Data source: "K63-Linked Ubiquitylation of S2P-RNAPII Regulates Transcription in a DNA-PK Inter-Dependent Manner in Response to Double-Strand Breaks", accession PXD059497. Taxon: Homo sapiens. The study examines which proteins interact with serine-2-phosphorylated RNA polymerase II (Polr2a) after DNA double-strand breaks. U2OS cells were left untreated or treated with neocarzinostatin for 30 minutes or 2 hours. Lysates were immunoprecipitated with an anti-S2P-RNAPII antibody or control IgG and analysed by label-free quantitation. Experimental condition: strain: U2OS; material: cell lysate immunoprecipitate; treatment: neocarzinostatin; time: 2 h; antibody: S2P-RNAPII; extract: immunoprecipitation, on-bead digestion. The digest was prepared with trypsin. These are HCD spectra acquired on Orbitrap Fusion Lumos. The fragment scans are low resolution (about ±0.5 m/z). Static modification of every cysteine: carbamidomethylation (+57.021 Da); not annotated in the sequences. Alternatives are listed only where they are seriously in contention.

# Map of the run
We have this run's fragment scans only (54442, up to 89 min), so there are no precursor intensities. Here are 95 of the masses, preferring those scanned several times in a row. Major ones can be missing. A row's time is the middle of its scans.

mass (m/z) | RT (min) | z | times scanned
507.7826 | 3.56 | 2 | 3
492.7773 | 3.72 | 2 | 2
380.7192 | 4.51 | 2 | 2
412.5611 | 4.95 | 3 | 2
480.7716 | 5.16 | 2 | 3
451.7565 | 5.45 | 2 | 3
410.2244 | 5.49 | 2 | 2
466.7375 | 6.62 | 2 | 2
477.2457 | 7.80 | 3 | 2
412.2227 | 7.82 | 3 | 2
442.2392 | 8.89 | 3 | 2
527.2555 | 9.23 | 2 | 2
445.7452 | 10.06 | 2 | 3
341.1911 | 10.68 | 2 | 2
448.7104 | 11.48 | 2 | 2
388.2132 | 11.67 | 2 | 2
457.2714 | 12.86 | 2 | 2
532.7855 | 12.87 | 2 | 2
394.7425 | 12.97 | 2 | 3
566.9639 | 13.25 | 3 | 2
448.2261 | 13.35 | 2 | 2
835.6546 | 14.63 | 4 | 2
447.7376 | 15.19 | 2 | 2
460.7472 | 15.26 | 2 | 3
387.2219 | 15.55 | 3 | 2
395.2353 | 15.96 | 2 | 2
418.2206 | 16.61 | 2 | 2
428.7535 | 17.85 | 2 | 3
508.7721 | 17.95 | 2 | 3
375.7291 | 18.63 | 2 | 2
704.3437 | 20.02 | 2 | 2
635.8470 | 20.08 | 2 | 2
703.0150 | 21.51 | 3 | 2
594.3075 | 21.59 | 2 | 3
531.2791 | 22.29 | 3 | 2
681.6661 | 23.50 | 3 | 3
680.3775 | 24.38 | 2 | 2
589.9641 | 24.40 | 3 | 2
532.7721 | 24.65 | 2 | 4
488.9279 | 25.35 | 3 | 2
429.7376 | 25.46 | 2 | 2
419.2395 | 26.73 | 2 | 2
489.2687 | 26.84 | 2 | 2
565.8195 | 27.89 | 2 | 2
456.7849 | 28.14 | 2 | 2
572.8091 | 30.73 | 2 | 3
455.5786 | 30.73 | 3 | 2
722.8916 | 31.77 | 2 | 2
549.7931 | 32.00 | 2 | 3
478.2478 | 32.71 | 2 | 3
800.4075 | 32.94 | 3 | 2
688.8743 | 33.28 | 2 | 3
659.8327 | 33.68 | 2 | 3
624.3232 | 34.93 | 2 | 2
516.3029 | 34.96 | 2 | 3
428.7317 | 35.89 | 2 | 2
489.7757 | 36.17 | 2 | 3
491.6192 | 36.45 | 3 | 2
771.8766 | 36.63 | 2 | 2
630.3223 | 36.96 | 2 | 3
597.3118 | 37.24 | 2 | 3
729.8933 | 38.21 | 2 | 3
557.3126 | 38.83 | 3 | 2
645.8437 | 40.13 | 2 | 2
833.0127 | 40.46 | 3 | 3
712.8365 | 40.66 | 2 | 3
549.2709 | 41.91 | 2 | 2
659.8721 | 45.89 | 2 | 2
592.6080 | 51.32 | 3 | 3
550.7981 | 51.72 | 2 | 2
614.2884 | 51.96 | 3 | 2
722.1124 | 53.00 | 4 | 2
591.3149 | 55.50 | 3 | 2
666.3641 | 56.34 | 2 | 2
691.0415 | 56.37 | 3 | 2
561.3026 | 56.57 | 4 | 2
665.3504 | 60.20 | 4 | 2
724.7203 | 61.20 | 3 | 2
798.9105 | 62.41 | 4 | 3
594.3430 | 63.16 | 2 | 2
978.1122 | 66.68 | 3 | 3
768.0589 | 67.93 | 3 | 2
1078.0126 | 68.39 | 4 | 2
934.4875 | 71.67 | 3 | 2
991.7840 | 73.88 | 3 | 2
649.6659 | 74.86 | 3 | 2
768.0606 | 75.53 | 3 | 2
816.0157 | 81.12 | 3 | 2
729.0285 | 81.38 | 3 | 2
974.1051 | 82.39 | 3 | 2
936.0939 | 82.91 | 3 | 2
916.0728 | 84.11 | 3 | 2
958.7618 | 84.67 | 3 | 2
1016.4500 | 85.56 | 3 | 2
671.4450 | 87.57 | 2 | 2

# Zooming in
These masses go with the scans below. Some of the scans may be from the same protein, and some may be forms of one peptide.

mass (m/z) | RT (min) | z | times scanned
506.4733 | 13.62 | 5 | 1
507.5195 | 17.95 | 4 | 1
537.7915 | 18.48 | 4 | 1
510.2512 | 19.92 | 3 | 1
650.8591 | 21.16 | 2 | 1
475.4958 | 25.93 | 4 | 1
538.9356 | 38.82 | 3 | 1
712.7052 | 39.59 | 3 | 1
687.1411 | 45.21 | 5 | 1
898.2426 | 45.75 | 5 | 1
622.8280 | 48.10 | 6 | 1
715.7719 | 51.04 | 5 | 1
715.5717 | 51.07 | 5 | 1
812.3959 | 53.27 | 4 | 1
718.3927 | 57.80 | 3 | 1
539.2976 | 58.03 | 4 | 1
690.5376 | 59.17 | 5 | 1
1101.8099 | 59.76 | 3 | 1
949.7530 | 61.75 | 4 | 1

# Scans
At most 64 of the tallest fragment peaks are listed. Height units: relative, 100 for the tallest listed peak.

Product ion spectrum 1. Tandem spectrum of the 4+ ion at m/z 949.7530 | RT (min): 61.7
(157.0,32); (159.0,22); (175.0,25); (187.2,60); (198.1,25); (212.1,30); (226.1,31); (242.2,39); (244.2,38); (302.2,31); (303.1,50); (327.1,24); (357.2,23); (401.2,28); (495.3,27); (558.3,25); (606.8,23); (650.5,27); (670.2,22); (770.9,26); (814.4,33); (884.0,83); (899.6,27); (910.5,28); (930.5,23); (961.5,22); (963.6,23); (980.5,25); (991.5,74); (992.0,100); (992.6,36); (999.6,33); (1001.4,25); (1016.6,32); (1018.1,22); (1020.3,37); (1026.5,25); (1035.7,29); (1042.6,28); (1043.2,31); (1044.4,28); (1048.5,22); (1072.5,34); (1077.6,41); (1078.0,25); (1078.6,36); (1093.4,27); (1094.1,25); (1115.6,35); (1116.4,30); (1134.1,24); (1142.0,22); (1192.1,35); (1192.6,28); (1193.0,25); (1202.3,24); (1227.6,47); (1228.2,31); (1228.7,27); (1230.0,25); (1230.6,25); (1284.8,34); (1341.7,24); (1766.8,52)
Assignments: y1 = 175.0 | y15++ = 814.4 | y17++ = 899.6 | y19++ = 991.5 | y21++ = 1077.6 | y22++ = 1142.0 | y23++ = 1192.1 | y24++ = 1227.6 | b2 = 242.2 | b10 = 1016.6 | b11 = 1115.6 | b11++ = 558.3 | b13 = 1341.7 | b20++ = 999.6 | y1-H2O = 157.0 | b11 13C = 1116.4
Call: IKQGSPNGYAVLLATQATPSGLGTEGMPTVEPGLQRR picked at isotope +1
Assignment confidence: high
Protein: Putative RNA-binding protein 15B (RBM15B, Q8NDT2)

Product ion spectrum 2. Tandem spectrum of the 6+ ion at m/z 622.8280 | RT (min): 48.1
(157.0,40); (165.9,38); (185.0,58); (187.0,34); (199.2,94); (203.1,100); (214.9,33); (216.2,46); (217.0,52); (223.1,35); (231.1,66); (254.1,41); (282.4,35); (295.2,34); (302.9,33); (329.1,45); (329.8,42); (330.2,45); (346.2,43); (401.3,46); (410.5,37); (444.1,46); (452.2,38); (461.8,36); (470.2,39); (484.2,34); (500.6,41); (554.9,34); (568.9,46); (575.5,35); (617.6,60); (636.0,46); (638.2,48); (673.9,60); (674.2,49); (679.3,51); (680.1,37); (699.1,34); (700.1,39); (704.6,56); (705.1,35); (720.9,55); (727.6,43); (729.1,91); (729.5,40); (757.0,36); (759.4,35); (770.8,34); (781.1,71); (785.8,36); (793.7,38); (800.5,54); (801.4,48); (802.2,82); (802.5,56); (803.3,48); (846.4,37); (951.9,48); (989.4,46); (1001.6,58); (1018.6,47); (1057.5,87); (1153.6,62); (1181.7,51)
Assignments: y8 = 1001.6 | y16++ = 951.9 | y20++ = 1181.7 | b2 = 231.1 | a2 = 203.1
Call: TESSGIETEPTVHHLPLSTEKVVQETVLVEERR picked at isotope +2
Assignment confidence: high
Protein: Band 4.1-like protein 3 (EPB41L3, Q9Y2J2)

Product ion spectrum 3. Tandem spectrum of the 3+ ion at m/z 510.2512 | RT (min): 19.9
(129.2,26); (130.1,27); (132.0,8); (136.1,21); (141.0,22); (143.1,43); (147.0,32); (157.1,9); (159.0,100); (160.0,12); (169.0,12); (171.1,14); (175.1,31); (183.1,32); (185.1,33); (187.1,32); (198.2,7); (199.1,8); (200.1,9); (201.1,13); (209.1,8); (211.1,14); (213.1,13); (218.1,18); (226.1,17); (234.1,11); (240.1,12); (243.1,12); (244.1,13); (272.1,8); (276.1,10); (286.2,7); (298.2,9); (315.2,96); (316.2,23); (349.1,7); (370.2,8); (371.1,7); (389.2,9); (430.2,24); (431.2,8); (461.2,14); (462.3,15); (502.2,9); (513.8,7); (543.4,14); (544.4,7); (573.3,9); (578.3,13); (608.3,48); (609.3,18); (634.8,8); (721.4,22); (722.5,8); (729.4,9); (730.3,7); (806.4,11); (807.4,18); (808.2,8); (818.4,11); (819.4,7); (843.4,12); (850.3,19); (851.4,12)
Assignments: y1 = 147.0 | y2 = 218.1 | y3 = 315.2 | y5 = 543.4 | y5++ = 272.1 | y6 = 729.4 | y7 = 843.4 | b2 = 187.1 | y1-NH3 = 130.1 | y2-H2O = 200.1 | y2-NH3 = 201.1 | b2-H2O = 169.0 | y3-NH3 or b3-H2O = 298.2 | y4 or b4 = 430.2 | y5 13C = 544.4
Call: DAENQKNWLDPAK
Assignment confidence: very high
Protein: Band 4.1-like protein 3 (EPB41L3, Q9Y2J2)

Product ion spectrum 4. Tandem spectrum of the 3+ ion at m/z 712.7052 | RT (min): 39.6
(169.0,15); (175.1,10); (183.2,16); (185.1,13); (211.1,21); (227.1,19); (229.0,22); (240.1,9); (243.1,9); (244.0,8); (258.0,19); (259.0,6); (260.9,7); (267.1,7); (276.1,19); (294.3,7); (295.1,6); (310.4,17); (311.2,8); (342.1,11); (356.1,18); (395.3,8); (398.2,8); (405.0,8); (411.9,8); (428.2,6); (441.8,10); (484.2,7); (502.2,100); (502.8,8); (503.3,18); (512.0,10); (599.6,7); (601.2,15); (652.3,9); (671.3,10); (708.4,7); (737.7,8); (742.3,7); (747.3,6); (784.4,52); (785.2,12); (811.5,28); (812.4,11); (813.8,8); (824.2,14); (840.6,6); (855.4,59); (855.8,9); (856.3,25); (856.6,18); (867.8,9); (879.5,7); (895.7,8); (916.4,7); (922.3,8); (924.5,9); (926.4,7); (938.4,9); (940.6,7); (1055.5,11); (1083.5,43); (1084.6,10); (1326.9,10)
Assignments: y2 = 276.1 | y3 = 405.0 | y4 = 502.2 | y5 = 601.2 | y7 = 811.5 | y8 = 940.6 | b2 = 185.1 | b7 = 784.4 | b8 = 855.4 | b8++ = 428.2 | b10 = 1083.5 | y2-H2O = 258.0 | y4-H2O = 484.2 | b4-NH3 = 395.3 | b6-NH3 = 652.3 | b7 13C = 785.2 | y7 13C = 812.4 | b10 13C = 1084.6
Call: LAARQEDAPMIEPLVPEEK
Assignment confidence: very high
Protein: a variant or close relative of Band 4.1-like protein 3 (EPB41L3, Q9Y2J2)

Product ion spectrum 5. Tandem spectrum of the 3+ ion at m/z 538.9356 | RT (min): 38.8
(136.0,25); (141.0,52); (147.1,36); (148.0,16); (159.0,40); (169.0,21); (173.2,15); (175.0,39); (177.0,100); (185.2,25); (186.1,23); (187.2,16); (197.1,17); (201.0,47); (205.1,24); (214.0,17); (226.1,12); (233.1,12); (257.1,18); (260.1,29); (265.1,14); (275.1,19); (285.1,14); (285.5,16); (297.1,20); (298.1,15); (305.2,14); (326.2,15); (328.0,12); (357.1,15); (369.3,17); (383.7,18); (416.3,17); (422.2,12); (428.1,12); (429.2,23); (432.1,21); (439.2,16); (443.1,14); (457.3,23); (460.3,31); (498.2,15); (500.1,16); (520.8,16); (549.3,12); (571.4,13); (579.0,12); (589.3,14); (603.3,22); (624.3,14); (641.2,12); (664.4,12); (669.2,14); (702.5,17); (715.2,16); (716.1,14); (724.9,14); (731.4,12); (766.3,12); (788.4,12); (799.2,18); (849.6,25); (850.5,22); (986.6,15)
Assignments: y1 = 147.1 | y2 = 275.1 | y4 = 460.3 | y5 = 589.3 | y6 = 702.5 | y7 = 849.6 | y8 = 986.6 | b2 = 169.0 | b4 = 369.3 | b5 = 498.2 | b7 = 766.3 | b7++ = 383.7 | b8++ = 457.3 | a2 = 141.0
Call: PAEAEMHFLENAKK
Assignment confidence: very high
Protein: Band 4.1-like protein 3 (EPB41L3, Q9Y2J2)

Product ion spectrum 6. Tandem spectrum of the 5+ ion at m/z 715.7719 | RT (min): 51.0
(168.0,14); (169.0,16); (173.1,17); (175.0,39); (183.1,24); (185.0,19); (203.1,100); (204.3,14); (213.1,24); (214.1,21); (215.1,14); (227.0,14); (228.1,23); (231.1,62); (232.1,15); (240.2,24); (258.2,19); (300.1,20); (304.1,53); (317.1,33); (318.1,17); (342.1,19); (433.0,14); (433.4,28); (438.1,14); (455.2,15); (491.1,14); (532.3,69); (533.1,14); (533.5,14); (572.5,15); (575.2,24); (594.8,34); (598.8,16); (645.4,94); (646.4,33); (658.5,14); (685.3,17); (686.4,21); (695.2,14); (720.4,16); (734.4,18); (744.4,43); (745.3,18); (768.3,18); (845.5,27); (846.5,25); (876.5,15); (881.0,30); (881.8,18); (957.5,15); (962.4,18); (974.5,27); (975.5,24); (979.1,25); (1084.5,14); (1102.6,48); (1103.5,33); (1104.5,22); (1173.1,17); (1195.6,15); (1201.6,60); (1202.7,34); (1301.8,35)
Assignments: y1 = 175.0 | y2 = 304.1 | y4 = 532.3 | y5 = 645.4 | y6 = 744.4 | y7 = 845.5 | y8 = 974.5 | y9 = 1102.6 | y10 = 1201.6 | y23+++ = 881.0 | b2 = 231.1 | b6 = 575.2 | b2-H2O = 213.1 | b3-H2O = 300.1 | b7-H2O = 686.4 | a2 = 203.1 | y8-NH3 or y25+++ = 957.5 | y4 13C = 533.1 | y5 13C = 646.4 | y6 13C = 745.3 | y9 13C = 1103.5 | y10 13C = 1202.7
Call: TESSGIETEPTVHHLPLSTEKVVQETVLVEER picked at isotope +1
Assignment confidence: very high
Protein: Band 4.1-like protein 3 (EPB41L3, Q9Y2J2)

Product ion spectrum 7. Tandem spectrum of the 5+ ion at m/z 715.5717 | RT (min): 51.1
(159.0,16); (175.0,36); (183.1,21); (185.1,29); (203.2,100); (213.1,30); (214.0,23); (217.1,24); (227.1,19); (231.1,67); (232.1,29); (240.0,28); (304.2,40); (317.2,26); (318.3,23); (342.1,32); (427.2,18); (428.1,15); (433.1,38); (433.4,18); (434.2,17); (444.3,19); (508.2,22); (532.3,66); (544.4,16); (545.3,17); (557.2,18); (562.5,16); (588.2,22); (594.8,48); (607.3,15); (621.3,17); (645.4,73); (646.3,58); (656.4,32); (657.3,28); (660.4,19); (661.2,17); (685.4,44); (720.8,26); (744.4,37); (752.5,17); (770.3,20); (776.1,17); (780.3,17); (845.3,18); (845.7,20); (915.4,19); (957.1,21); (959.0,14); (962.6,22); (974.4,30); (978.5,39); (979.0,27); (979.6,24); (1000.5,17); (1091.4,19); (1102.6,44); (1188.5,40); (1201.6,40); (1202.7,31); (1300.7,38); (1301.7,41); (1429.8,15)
Assignments: y1 = 175.0 | y2 = 304.2 | y3 = 433.1 | y3++ = 217.1 | y4 = 532.3 | y5 = 645.4 | y6 = 744.4 | y8 = 974.4 | y9 = 1102.6 | y10 = 1201.6 | y11 = 1300.7 | y17++ = 978.5 | b2 = 231.1 | b17++ = 915.4 | b2-H2O = 213.1 | b6-H2O = 557.2 | a2 = 203.2 | y10 13C = 1202.7
Call: TESSGIETEPTVHHLPLSTEKVVQETVLVEER
Assignment confidence: very high
Protein: Band 4.1-like protein 3 (EPB41L3, Q9Y2J2)

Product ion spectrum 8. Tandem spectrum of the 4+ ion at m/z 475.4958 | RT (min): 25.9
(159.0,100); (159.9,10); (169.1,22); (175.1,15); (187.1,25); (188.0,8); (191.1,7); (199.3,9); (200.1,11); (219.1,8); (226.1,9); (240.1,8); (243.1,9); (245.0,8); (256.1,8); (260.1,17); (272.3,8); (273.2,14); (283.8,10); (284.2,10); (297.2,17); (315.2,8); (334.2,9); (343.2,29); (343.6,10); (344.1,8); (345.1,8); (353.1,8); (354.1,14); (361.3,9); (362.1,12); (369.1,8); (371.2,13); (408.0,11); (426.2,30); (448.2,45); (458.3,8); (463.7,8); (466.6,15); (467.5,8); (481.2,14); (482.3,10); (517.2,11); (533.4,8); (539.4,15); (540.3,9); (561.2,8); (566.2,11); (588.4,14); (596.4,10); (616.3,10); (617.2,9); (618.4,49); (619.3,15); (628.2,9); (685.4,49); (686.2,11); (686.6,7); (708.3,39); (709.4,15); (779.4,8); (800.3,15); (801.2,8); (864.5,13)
Against scan 3, this peptide measures about 370.22 Da heavier. Shared peaks include scan 3's b2. Moved by the same mass: scan 3's y1 to 517.2 (y4 here), y2 to 588.4 (y5 here), y3 to 685.4 (y6 here).
Assignments: y2 = 260.1 | y4 = 517.2 | y5 = 588.4 | y6 = 685.4 | y6++ = 343.2 | y11+++ = 448.2 | b2 = 187.1 | b7 = 800.3 | y2-NH3 = 243.1 | y3-H2O = 371.2 | b2-H2O = 169.1 | imm W = 159.0 | b7 13C = 801.2
Call: DAENQKNWLDPAKEIK
Assignment confidence: very high
Protein: Band 4.1-like protein 3 (EPB41L3, Q9Y2J2)

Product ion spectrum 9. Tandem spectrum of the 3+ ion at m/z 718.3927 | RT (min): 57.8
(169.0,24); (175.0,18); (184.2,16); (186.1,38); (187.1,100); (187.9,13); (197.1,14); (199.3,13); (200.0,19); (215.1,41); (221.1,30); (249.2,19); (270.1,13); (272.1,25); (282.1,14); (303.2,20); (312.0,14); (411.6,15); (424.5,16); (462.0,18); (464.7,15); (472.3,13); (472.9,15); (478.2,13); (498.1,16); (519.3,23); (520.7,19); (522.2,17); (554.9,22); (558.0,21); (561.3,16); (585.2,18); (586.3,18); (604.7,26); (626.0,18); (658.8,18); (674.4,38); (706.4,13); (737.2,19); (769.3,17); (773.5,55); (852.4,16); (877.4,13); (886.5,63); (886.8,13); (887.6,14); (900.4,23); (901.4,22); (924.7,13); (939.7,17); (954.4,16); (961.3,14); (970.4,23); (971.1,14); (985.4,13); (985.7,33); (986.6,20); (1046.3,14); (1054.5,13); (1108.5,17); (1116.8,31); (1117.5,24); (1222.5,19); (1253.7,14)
Assignments: y5 = 561.3 | y6 = 674.4 | y7 = 773.5 | y8 = 886.5 | y9 = 985.7 | y11 = 1253.7 | y15++ = 877.4 | b2 = 215.1 | b3 = 272.1 | b8 = 900.4 | b9++ = 519.3 | b16++ = 924.7 | b2-H2O = 197.1 | a2 = 187.1 | y9 13C = 986.6
Call: TLGKLEEEHMVIVIVRDTA
Assignment confidence: very high
Protein: Putative RNA-binding protein 15B (RBM15B, Q8NDT2)

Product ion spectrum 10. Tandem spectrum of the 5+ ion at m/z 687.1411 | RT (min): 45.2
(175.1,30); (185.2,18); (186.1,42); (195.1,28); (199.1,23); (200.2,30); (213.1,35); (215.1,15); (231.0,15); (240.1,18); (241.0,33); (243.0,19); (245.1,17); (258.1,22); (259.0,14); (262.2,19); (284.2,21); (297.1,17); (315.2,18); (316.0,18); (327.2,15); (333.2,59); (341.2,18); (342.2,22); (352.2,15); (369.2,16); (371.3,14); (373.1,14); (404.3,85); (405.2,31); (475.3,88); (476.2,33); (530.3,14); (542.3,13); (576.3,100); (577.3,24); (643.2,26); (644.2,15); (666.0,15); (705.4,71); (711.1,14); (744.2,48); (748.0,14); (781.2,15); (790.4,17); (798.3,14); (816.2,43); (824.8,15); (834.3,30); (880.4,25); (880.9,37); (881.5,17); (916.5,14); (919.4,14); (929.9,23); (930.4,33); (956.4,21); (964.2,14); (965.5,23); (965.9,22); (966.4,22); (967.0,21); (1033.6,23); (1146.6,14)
Assignments: y1 = 175.1 | y2 = 262.2 | y3 = 333.2 | y4 = 404.3 | y5 = 475.3 | y6 = 576.3 | y7 = 705.4 | y8 = 834.3 | b2 = 186.1 | b3 = 315.2 | b6 = 530.3 | b7 = 643.2 | b10 = 930.4 | b17++ = 816.2 | b18++ = 880.9 | b19++ = 929.9 | b20++ = 965.5 | y2-NH3 = 245.1 | b3-H2O = 297.1 | b20-H2O++ = 956.4 | y4 13C = 405.2 | y5 13C = 476.2 | y6 13C = 577.3
Call: GKEGSALTEGAKEEGGEEVAKAVLEQEETAAASR
Assignment confidence: very high
Protein: Band 4.1-like protein 3 (EPB41L3, Q9Y2J2)

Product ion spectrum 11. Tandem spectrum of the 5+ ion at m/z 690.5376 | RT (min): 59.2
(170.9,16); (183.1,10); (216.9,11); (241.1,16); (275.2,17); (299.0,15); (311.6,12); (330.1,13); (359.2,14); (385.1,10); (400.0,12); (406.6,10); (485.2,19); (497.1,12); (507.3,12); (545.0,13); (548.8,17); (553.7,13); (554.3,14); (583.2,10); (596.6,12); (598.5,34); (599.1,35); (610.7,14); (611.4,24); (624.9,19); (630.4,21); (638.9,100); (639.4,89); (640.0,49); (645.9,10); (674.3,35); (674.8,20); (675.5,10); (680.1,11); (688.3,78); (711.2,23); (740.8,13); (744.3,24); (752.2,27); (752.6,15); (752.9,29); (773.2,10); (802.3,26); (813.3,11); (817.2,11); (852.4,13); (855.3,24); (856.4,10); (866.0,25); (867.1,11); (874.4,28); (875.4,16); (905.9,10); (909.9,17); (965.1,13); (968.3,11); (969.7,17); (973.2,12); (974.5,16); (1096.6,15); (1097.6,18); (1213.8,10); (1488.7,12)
Assignments: y2 = 275.2 | y7 = 855.3 | y8 = 968.3 | y9 = 1096.6 | y9++ = 548.8 | y10++ = 598.5 | b3 = 359.2 | b8++ = 497.1 | b9++ = 553.7 | b11++ = 638.9 | b12++ = 688.3 | b13++ = 752.6 | b14++ = 817.2 | b15++ = 874.4 | y19+++ or y12++ = 744.3 | y7 13C = 856.4
Call: RSDYDREALLGVQEDVDEYVKLGHEEQQK
Assignment confidence: very high
Protein: Reticulocalbin-2 (RCN2, Q14257)

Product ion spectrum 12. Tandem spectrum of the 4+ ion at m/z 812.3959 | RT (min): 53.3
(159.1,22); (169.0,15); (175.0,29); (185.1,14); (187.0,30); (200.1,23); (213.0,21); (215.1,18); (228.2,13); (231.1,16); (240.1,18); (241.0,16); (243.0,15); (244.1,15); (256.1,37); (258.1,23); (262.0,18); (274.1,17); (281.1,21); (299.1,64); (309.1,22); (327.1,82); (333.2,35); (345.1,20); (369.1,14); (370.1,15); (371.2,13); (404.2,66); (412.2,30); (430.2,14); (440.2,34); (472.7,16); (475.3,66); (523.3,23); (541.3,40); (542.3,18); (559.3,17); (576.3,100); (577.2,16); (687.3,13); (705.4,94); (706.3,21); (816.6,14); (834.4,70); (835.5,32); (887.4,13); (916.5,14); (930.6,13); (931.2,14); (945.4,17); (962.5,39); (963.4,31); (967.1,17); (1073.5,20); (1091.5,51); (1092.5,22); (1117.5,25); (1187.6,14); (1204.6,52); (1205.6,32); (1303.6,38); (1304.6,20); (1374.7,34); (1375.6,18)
Compared with scan 10, the neutral mass is about 185.11 Da lighter. The peaks in common include that scan's y1, y2, y3, y4, y5, y6, y7 and y8. Moved by the same mass: that scan's b6 to 345.1 (b4 here).
Assignments: y1 = 175.0 | y2 = 262.0 | y3 = 333.2 | y4 = 404.2 | y5 = 475.3 | y6 = 576.3 | y7 = 705.4 | y8 = 834.4 | y9 = 962.5 | y10 = 1091.5 | y11 = 1204.6 | y12 = 1303.6 | y13 = 1374.7 | y27+++ = 930.6 | b2 = 187.0 | b3 = 274.1 | b4 = 345.1 | b6 = 559.3 | b11 = 1073.5 | y7-H2O = 687.3 | y9-NH3 = 945.4 | y11-NH3 = 1187.6 | b2-H2O = 169.0 | b3-H2O = 256.1 | b4-H2O = 327.1 | b5-H2O = 440.2 | b6-H2O = 541.3 | a2 = 159.1 | a5 = 430.2 | a10 = 916.5 | b6-H2O 13C = 542.3 | y6 13C = 577.2 | y7 13C = 706.3 | y8 13C = 835.5 | y10 13C = 1092.5 | y11 13C = 1205.6 | y12 13C = 1304.6 | y13 13C = 1375.6
Call: EGSALTEGAKEEGGEEVAKAVLEQEETAAASR
Assignment confidence: very high
Protein: Band 4.1-like protein 3 (EPB41L3, Q9Y2J2)

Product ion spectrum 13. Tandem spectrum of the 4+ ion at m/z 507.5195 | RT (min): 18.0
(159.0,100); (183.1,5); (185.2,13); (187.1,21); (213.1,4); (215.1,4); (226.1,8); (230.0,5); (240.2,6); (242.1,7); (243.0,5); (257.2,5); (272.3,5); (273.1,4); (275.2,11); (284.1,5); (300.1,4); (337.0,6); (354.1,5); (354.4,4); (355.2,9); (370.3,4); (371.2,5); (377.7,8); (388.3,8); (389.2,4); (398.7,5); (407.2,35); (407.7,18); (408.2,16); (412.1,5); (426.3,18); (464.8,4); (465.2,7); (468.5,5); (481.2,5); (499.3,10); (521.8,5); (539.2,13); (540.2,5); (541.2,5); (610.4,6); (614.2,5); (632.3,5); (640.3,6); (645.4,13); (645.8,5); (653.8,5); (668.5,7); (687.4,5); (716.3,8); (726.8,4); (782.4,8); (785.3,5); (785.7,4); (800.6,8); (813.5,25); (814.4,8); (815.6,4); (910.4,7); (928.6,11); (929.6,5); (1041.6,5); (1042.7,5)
Relative to scan 8, the neutral mass is about 128.09 Da heavier. The peaks in common include that scan's b2. Shifted by that mass, divided by the ion's charge: that scan's y2 to 388.3 (y3 here), y4 to 645.4 (y5 here), y6 to 813.5 (y7 here), y6++ to 407.2 (y7++ here).
Assignments: y2 = 275.2 | y3 = 388.3 | y5 = 645.4 | y7 = 813.5 | y7++ = 407.2 | y8 = 928.6 | y8++ = 464.8 | y9 = 1041.6 | b2 = 187.1 | y3-H2O = 370.3 | y4-H2O = 499.3 | b4-H2O = 412.1 | b7-H2O = 782.4 | imm W = 159.0 | y7 13C = 814.4 | y8 13C = 929.6
Call: DAENQKNWLDPAKEIKK
Assignment confidence: very high
Protein: Band 4.1-like protein 3 (EPB41L3, Q9Y2J2)

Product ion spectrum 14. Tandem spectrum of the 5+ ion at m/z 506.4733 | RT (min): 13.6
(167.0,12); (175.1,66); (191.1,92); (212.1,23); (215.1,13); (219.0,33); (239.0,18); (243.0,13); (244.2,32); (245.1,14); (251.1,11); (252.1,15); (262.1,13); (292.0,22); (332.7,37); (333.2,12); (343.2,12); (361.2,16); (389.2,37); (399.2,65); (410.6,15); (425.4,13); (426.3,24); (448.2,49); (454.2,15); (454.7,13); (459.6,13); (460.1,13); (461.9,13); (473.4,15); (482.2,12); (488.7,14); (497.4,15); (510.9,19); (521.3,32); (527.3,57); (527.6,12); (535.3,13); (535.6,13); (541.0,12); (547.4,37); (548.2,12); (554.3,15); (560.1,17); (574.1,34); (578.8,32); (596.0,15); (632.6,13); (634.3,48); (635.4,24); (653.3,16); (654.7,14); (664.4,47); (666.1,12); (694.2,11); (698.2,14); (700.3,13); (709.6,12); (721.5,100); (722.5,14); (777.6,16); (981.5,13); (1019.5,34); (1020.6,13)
Assignments: y1 = 175.1 | y3 = 399.2 | y4 = 527.3 | y5 = 664.4 | y5++ = 332.7 | y8 = 1019.5 | y16++ = 981.5 | b2 = 219.0 | a2 = 191.1 | y8 13C = 1020.6
Call: FAPNHTKELEDKVIELHKSHR
Assignment confidence: very high
Protein: Band 4.1-like protein 3 (EPB41L3, Q9Y2J2)

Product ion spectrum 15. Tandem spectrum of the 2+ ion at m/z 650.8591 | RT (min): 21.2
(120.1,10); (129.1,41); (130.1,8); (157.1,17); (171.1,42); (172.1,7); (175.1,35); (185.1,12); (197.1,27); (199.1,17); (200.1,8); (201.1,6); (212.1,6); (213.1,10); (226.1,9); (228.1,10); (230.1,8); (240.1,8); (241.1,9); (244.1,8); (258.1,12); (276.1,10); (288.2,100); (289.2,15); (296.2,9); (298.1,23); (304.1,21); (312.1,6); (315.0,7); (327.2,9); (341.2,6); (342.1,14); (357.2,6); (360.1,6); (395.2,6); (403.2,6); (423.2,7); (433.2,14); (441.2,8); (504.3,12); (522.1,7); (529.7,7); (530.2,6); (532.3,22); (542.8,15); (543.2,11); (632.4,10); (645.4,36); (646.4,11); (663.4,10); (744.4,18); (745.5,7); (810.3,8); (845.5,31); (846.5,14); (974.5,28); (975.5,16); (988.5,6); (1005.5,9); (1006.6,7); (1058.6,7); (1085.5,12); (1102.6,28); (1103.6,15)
Against scan 7, this peptide measures about 2273.12 Da lighter. The peaks in common include that scan's y1, y2, y3, y4, y5, y6, y8 and y9.
Assignments: y1 = 175.1 | y2 = 304.1 | y3 = 433.2 | y4 = 532.3 | y5 = 645.4 | y6 = 744.4 | y7 = 845.5 | y7++ = 423.2 | y8 = 974.5 | y9 = 1102.6 | b2 = 199.1 | b3 = 327.2 | y1-H2O = 157.1 | y9-NH3 = 1085.5 | a2 = 171.1 | y5 13C = 646.4 | y6 13C = 745.5 | y7 13C = 846.5 | y8 13C = 975.5 | y9 13C = 1103.6
Call: VVQETVLVEER
Assignment confidence: very high
Protein: Band 4.1-like protein 3 (EPB41L3, Q9Y2J2)

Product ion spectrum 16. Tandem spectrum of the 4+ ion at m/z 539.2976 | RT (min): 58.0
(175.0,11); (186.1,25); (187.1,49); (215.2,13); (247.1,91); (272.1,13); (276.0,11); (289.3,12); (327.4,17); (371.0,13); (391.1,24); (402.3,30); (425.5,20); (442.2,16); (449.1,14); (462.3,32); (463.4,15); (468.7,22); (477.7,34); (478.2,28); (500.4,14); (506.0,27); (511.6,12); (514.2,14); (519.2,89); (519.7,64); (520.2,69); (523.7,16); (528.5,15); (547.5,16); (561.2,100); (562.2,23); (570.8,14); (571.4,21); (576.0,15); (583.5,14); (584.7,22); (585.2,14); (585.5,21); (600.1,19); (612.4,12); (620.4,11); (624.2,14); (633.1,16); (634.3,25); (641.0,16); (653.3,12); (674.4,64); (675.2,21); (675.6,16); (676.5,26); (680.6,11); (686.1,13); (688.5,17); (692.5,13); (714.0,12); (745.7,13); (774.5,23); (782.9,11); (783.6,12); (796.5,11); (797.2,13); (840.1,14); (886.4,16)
Assignments: y4 = 462.3 | y5 = 561.2 | y6 = 674.4 | y8 = 886.4 | b2 = 215.2 | b3 = 272.1 | b9++ = 519.2 | b11++ = 634.3 | b14++ = 797.2 | a2 = 187.1 | y5 13C = 562.2 | y6 13C = 675.2
Call: TLGKLEEEHMVIVIVRDTA picked at isotope +1
Assignment confidence: very high
Protein: Putative RNA-binding protein 15B (RBM15B, Q8NDT2)

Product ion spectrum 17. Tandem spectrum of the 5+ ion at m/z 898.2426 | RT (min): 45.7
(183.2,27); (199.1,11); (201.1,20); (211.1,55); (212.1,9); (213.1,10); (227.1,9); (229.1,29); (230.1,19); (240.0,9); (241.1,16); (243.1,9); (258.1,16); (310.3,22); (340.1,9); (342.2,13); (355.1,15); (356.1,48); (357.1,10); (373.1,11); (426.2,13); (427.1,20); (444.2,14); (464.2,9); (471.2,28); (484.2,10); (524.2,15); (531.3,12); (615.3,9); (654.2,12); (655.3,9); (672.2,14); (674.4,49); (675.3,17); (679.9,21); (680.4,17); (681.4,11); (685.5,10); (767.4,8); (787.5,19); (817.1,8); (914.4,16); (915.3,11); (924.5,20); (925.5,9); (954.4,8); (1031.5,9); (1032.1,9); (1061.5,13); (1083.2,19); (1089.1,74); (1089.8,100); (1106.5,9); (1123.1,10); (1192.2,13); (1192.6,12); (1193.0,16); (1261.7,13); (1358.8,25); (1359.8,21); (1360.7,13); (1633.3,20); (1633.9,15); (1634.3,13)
Assignments: y4 = 464.2 | y6 = 674.4 | y7 = 787.5 | y8 = 924.5 | y9 = 1061.5 | y9++ = 531.3 | y11 = 1261.7 | y12 = 1358.8 | y12++ = 679.9 | y19++ = 1031.5 | y29+++ = 1089.1 | y32+++ = 1192.2 | b2 = 258.1 | b3 = 373.1 | b4 = 444.2 | b6 = 672.2 | b8 = 914.4 | b2-H2O = 240.0 | b2-NH3 = 241.1 | b3-H2O = 355.1 | b3-NH3 = 356.1 | b4-H2O = 426.2 | b4-NH3 = 427.1 | b5-NH3 = 524.2 | b6-H2O = 654.2 | b7-H2O = 767.4 | b10-H2O = 1106.5 | b19-H2O++ = 1089.8 | b3-NH3 13C = 357.1 | y6 13C = 675.3 | b8 13C = 915.3 | y8 13C = 925.5 | y12 13C = 1359.8
Call: QEDAPMIEPLVPEEKMETKTESSGIETEPTVHHLPLSTEK
Assignment confidence: high
Protein: a variant or close relative of Band 4.1-like protein 3 (EPB41L3, Q9Y2J2)

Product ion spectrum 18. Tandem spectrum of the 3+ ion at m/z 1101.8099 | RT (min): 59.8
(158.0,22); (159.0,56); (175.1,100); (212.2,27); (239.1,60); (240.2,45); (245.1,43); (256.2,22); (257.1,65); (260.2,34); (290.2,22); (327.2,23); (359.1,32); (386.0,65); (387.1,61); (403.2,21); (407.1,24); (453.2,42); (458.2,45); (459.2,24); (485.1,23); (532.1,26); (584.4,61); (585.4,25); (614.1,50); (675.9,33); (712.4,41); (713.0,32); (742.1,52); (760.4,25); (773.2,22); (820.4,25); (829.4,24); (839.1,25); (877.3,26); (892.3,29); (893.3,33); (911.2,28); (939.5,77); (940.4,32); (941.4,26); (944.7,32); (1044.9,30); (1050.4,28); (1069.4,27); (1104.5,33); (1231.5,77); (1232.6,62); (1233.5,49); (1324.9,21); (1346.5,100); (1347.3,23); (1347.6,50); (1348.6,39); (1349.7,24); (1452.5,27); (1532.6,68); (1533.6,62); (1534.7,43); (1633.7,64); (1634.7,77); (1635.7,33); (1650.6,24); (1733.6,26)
Assignments: y1 = 175.1 | y2 = 290.2 | y3 = 453.2 | y4 = 584.4 | y5 = 712.4 | y7 = 939.5 | y9 = 1231.5 | y10 = 1346.5 | y11 = 1532.6 | y12 = 1633.7 | b2 = 257.1 | b2-H2O = 239.1 | b15-H2O++ or b15-NH3++ = 877.3 | imm W = 159.0 | y4 13C = 585.4 | y7 13C = 940.4 | y9 13C = 1232.6 | y11 13C = 1533.6 | y12 13C = 1634.7
Call: QQFVEYDKNSDDTVTWDEYNIQMYDR picked at isotope +1
Assignment confidence: low
Other contenders: QQFVEYDKN[Deamidated]SDDTVTWDEYNIQMYDR, very low; QQFVEYDKNSDDTVTWDEYN[Deamidated]IQMYDR, very low
Protein: Reticulocalbin-2 (RCN2, Q14257), if the peptide is right

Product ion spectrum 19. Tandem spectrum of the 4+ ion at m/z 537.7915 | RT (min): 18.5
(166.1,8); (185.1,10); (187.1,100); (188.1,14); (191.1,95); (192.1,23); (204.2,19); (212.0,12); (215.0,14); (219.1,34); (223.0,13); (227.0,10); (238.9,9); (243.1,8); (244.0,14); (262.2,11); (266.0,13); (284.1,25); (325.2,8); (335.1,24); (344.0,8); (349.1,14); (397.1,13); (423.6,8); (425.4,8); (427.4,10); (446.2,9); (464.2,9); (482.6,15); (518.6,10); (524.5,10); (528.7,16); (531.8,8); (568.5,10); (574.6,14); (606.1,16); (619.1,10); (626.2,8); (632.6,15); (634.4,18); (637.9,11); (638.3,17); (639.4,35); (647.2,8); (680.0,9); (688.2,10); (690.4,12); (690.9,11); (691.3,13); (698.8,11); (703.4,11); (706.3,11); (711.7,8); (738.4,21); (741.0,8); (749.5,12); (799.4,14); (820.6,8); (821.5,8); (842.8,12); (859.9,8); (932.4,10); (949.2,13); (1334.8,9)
Assignments: y5 = 639.4 | y6 = 738.4 | y12++ = 741.0 | y14++ = 859.9 | b2 = 219.1 | b12++ = 706.3 | a2 = 191.1 | y2 or b5++ = 284.1
Call: FAPNHTKELEDKVIELHK
Assignment confidence: high
Protein: Band 4.1-like protein 3 (EPB41L3, Q9Y2J2)

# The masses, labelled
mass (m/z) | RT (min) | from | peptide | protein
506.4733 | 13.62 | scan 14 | FAPNHTKELEDKVIELHKSHR | EPB41L3
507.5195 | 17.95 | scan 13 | DAENQKNWLDPAKEIKK | EPB41L3
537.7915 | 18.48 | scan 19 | FAPNHTKELEDKVIELHK | EPB41L3
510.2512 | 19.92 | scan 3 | DAENQKNWLDPAK | EPB41L3
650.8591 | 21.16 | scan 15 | VVQETVLVEER | EPB41L3
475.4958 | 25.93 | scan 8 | DAENQKNWLDPAKEIK | EPB41L3
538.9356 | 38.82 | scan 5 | PAEAEMHFLENAKK | EPB41L3
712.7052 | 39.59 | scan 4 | LAARQEDAPMIEPLVPEEK | a variant or close relative of EPB41L3
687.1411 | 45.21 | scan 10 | GKEGSALTEGAKEEGGEEVAKAVLEQEETAAASR | EPB41L3
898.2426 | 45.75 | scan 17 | QEDAPMIEPLVPEEKMETKTESSGIETEPTVHHLPLSTEK | a variant or close relative of EPB41L3
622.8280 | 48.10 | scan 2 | TESSGIETEPTVHHLPLSTEKVVQETVLVEERR picked at isotope +2 | EPB41L3
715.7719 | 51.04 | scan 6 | TESSGIETEPTVHHLPLSTEKVVQETVLVEER picked at isotope +1 | EPB41L3
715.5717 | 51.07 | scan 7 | TESSGIETEPTVHHLPLSTEKVVQETVLVEER | EPB41L3
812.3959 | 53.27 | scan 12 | EGSALTEGAKEEGGEEVAKAVLEQEETAAASR | EPB41L3
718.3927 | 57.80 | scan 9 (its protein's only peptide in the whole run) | TLGKLEEEHMVIVIVRDTA | RBM15B (rests on one peptide)
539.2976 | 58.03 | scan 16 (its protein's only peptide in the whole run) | TLGKLEEEHMVIVIVRDTA picked at isotope +1 | RBM15B (rests on one peptide)
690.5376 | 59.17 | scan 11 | RSDYDREALLGVQEDVDEYVKLGHEEQQK | RCN2
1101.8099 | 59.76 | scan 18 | QQFVEYDKNSDDTVTWDEYNIQMYDR picked at isotope +1 (uncertain) | RCN2, if the peptide is right
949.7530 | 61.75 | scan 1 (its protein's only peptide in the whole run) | IKQGSPNGYAVLLATQATPSGLGTEGMPTVEPGLQRR picked at isotope +1 | RBM15B (rests on one peptide)

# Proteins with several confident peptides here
- Scans 1, 9 and 16: 2 peptides of Putative RNA-binding protein 15B (RBM15B, Q8NDT2). These scans cover residues 783-819 and 872-890 of its 890 residues.
- Scans 2, 3, 4, 5, 6, 7, 8, 10, 12, 13, 14, 15, 17 and 19: 13 peptides of Band 4.1-like protein 3 (EPB41L3, Q9Y2J2) or of its close relatives.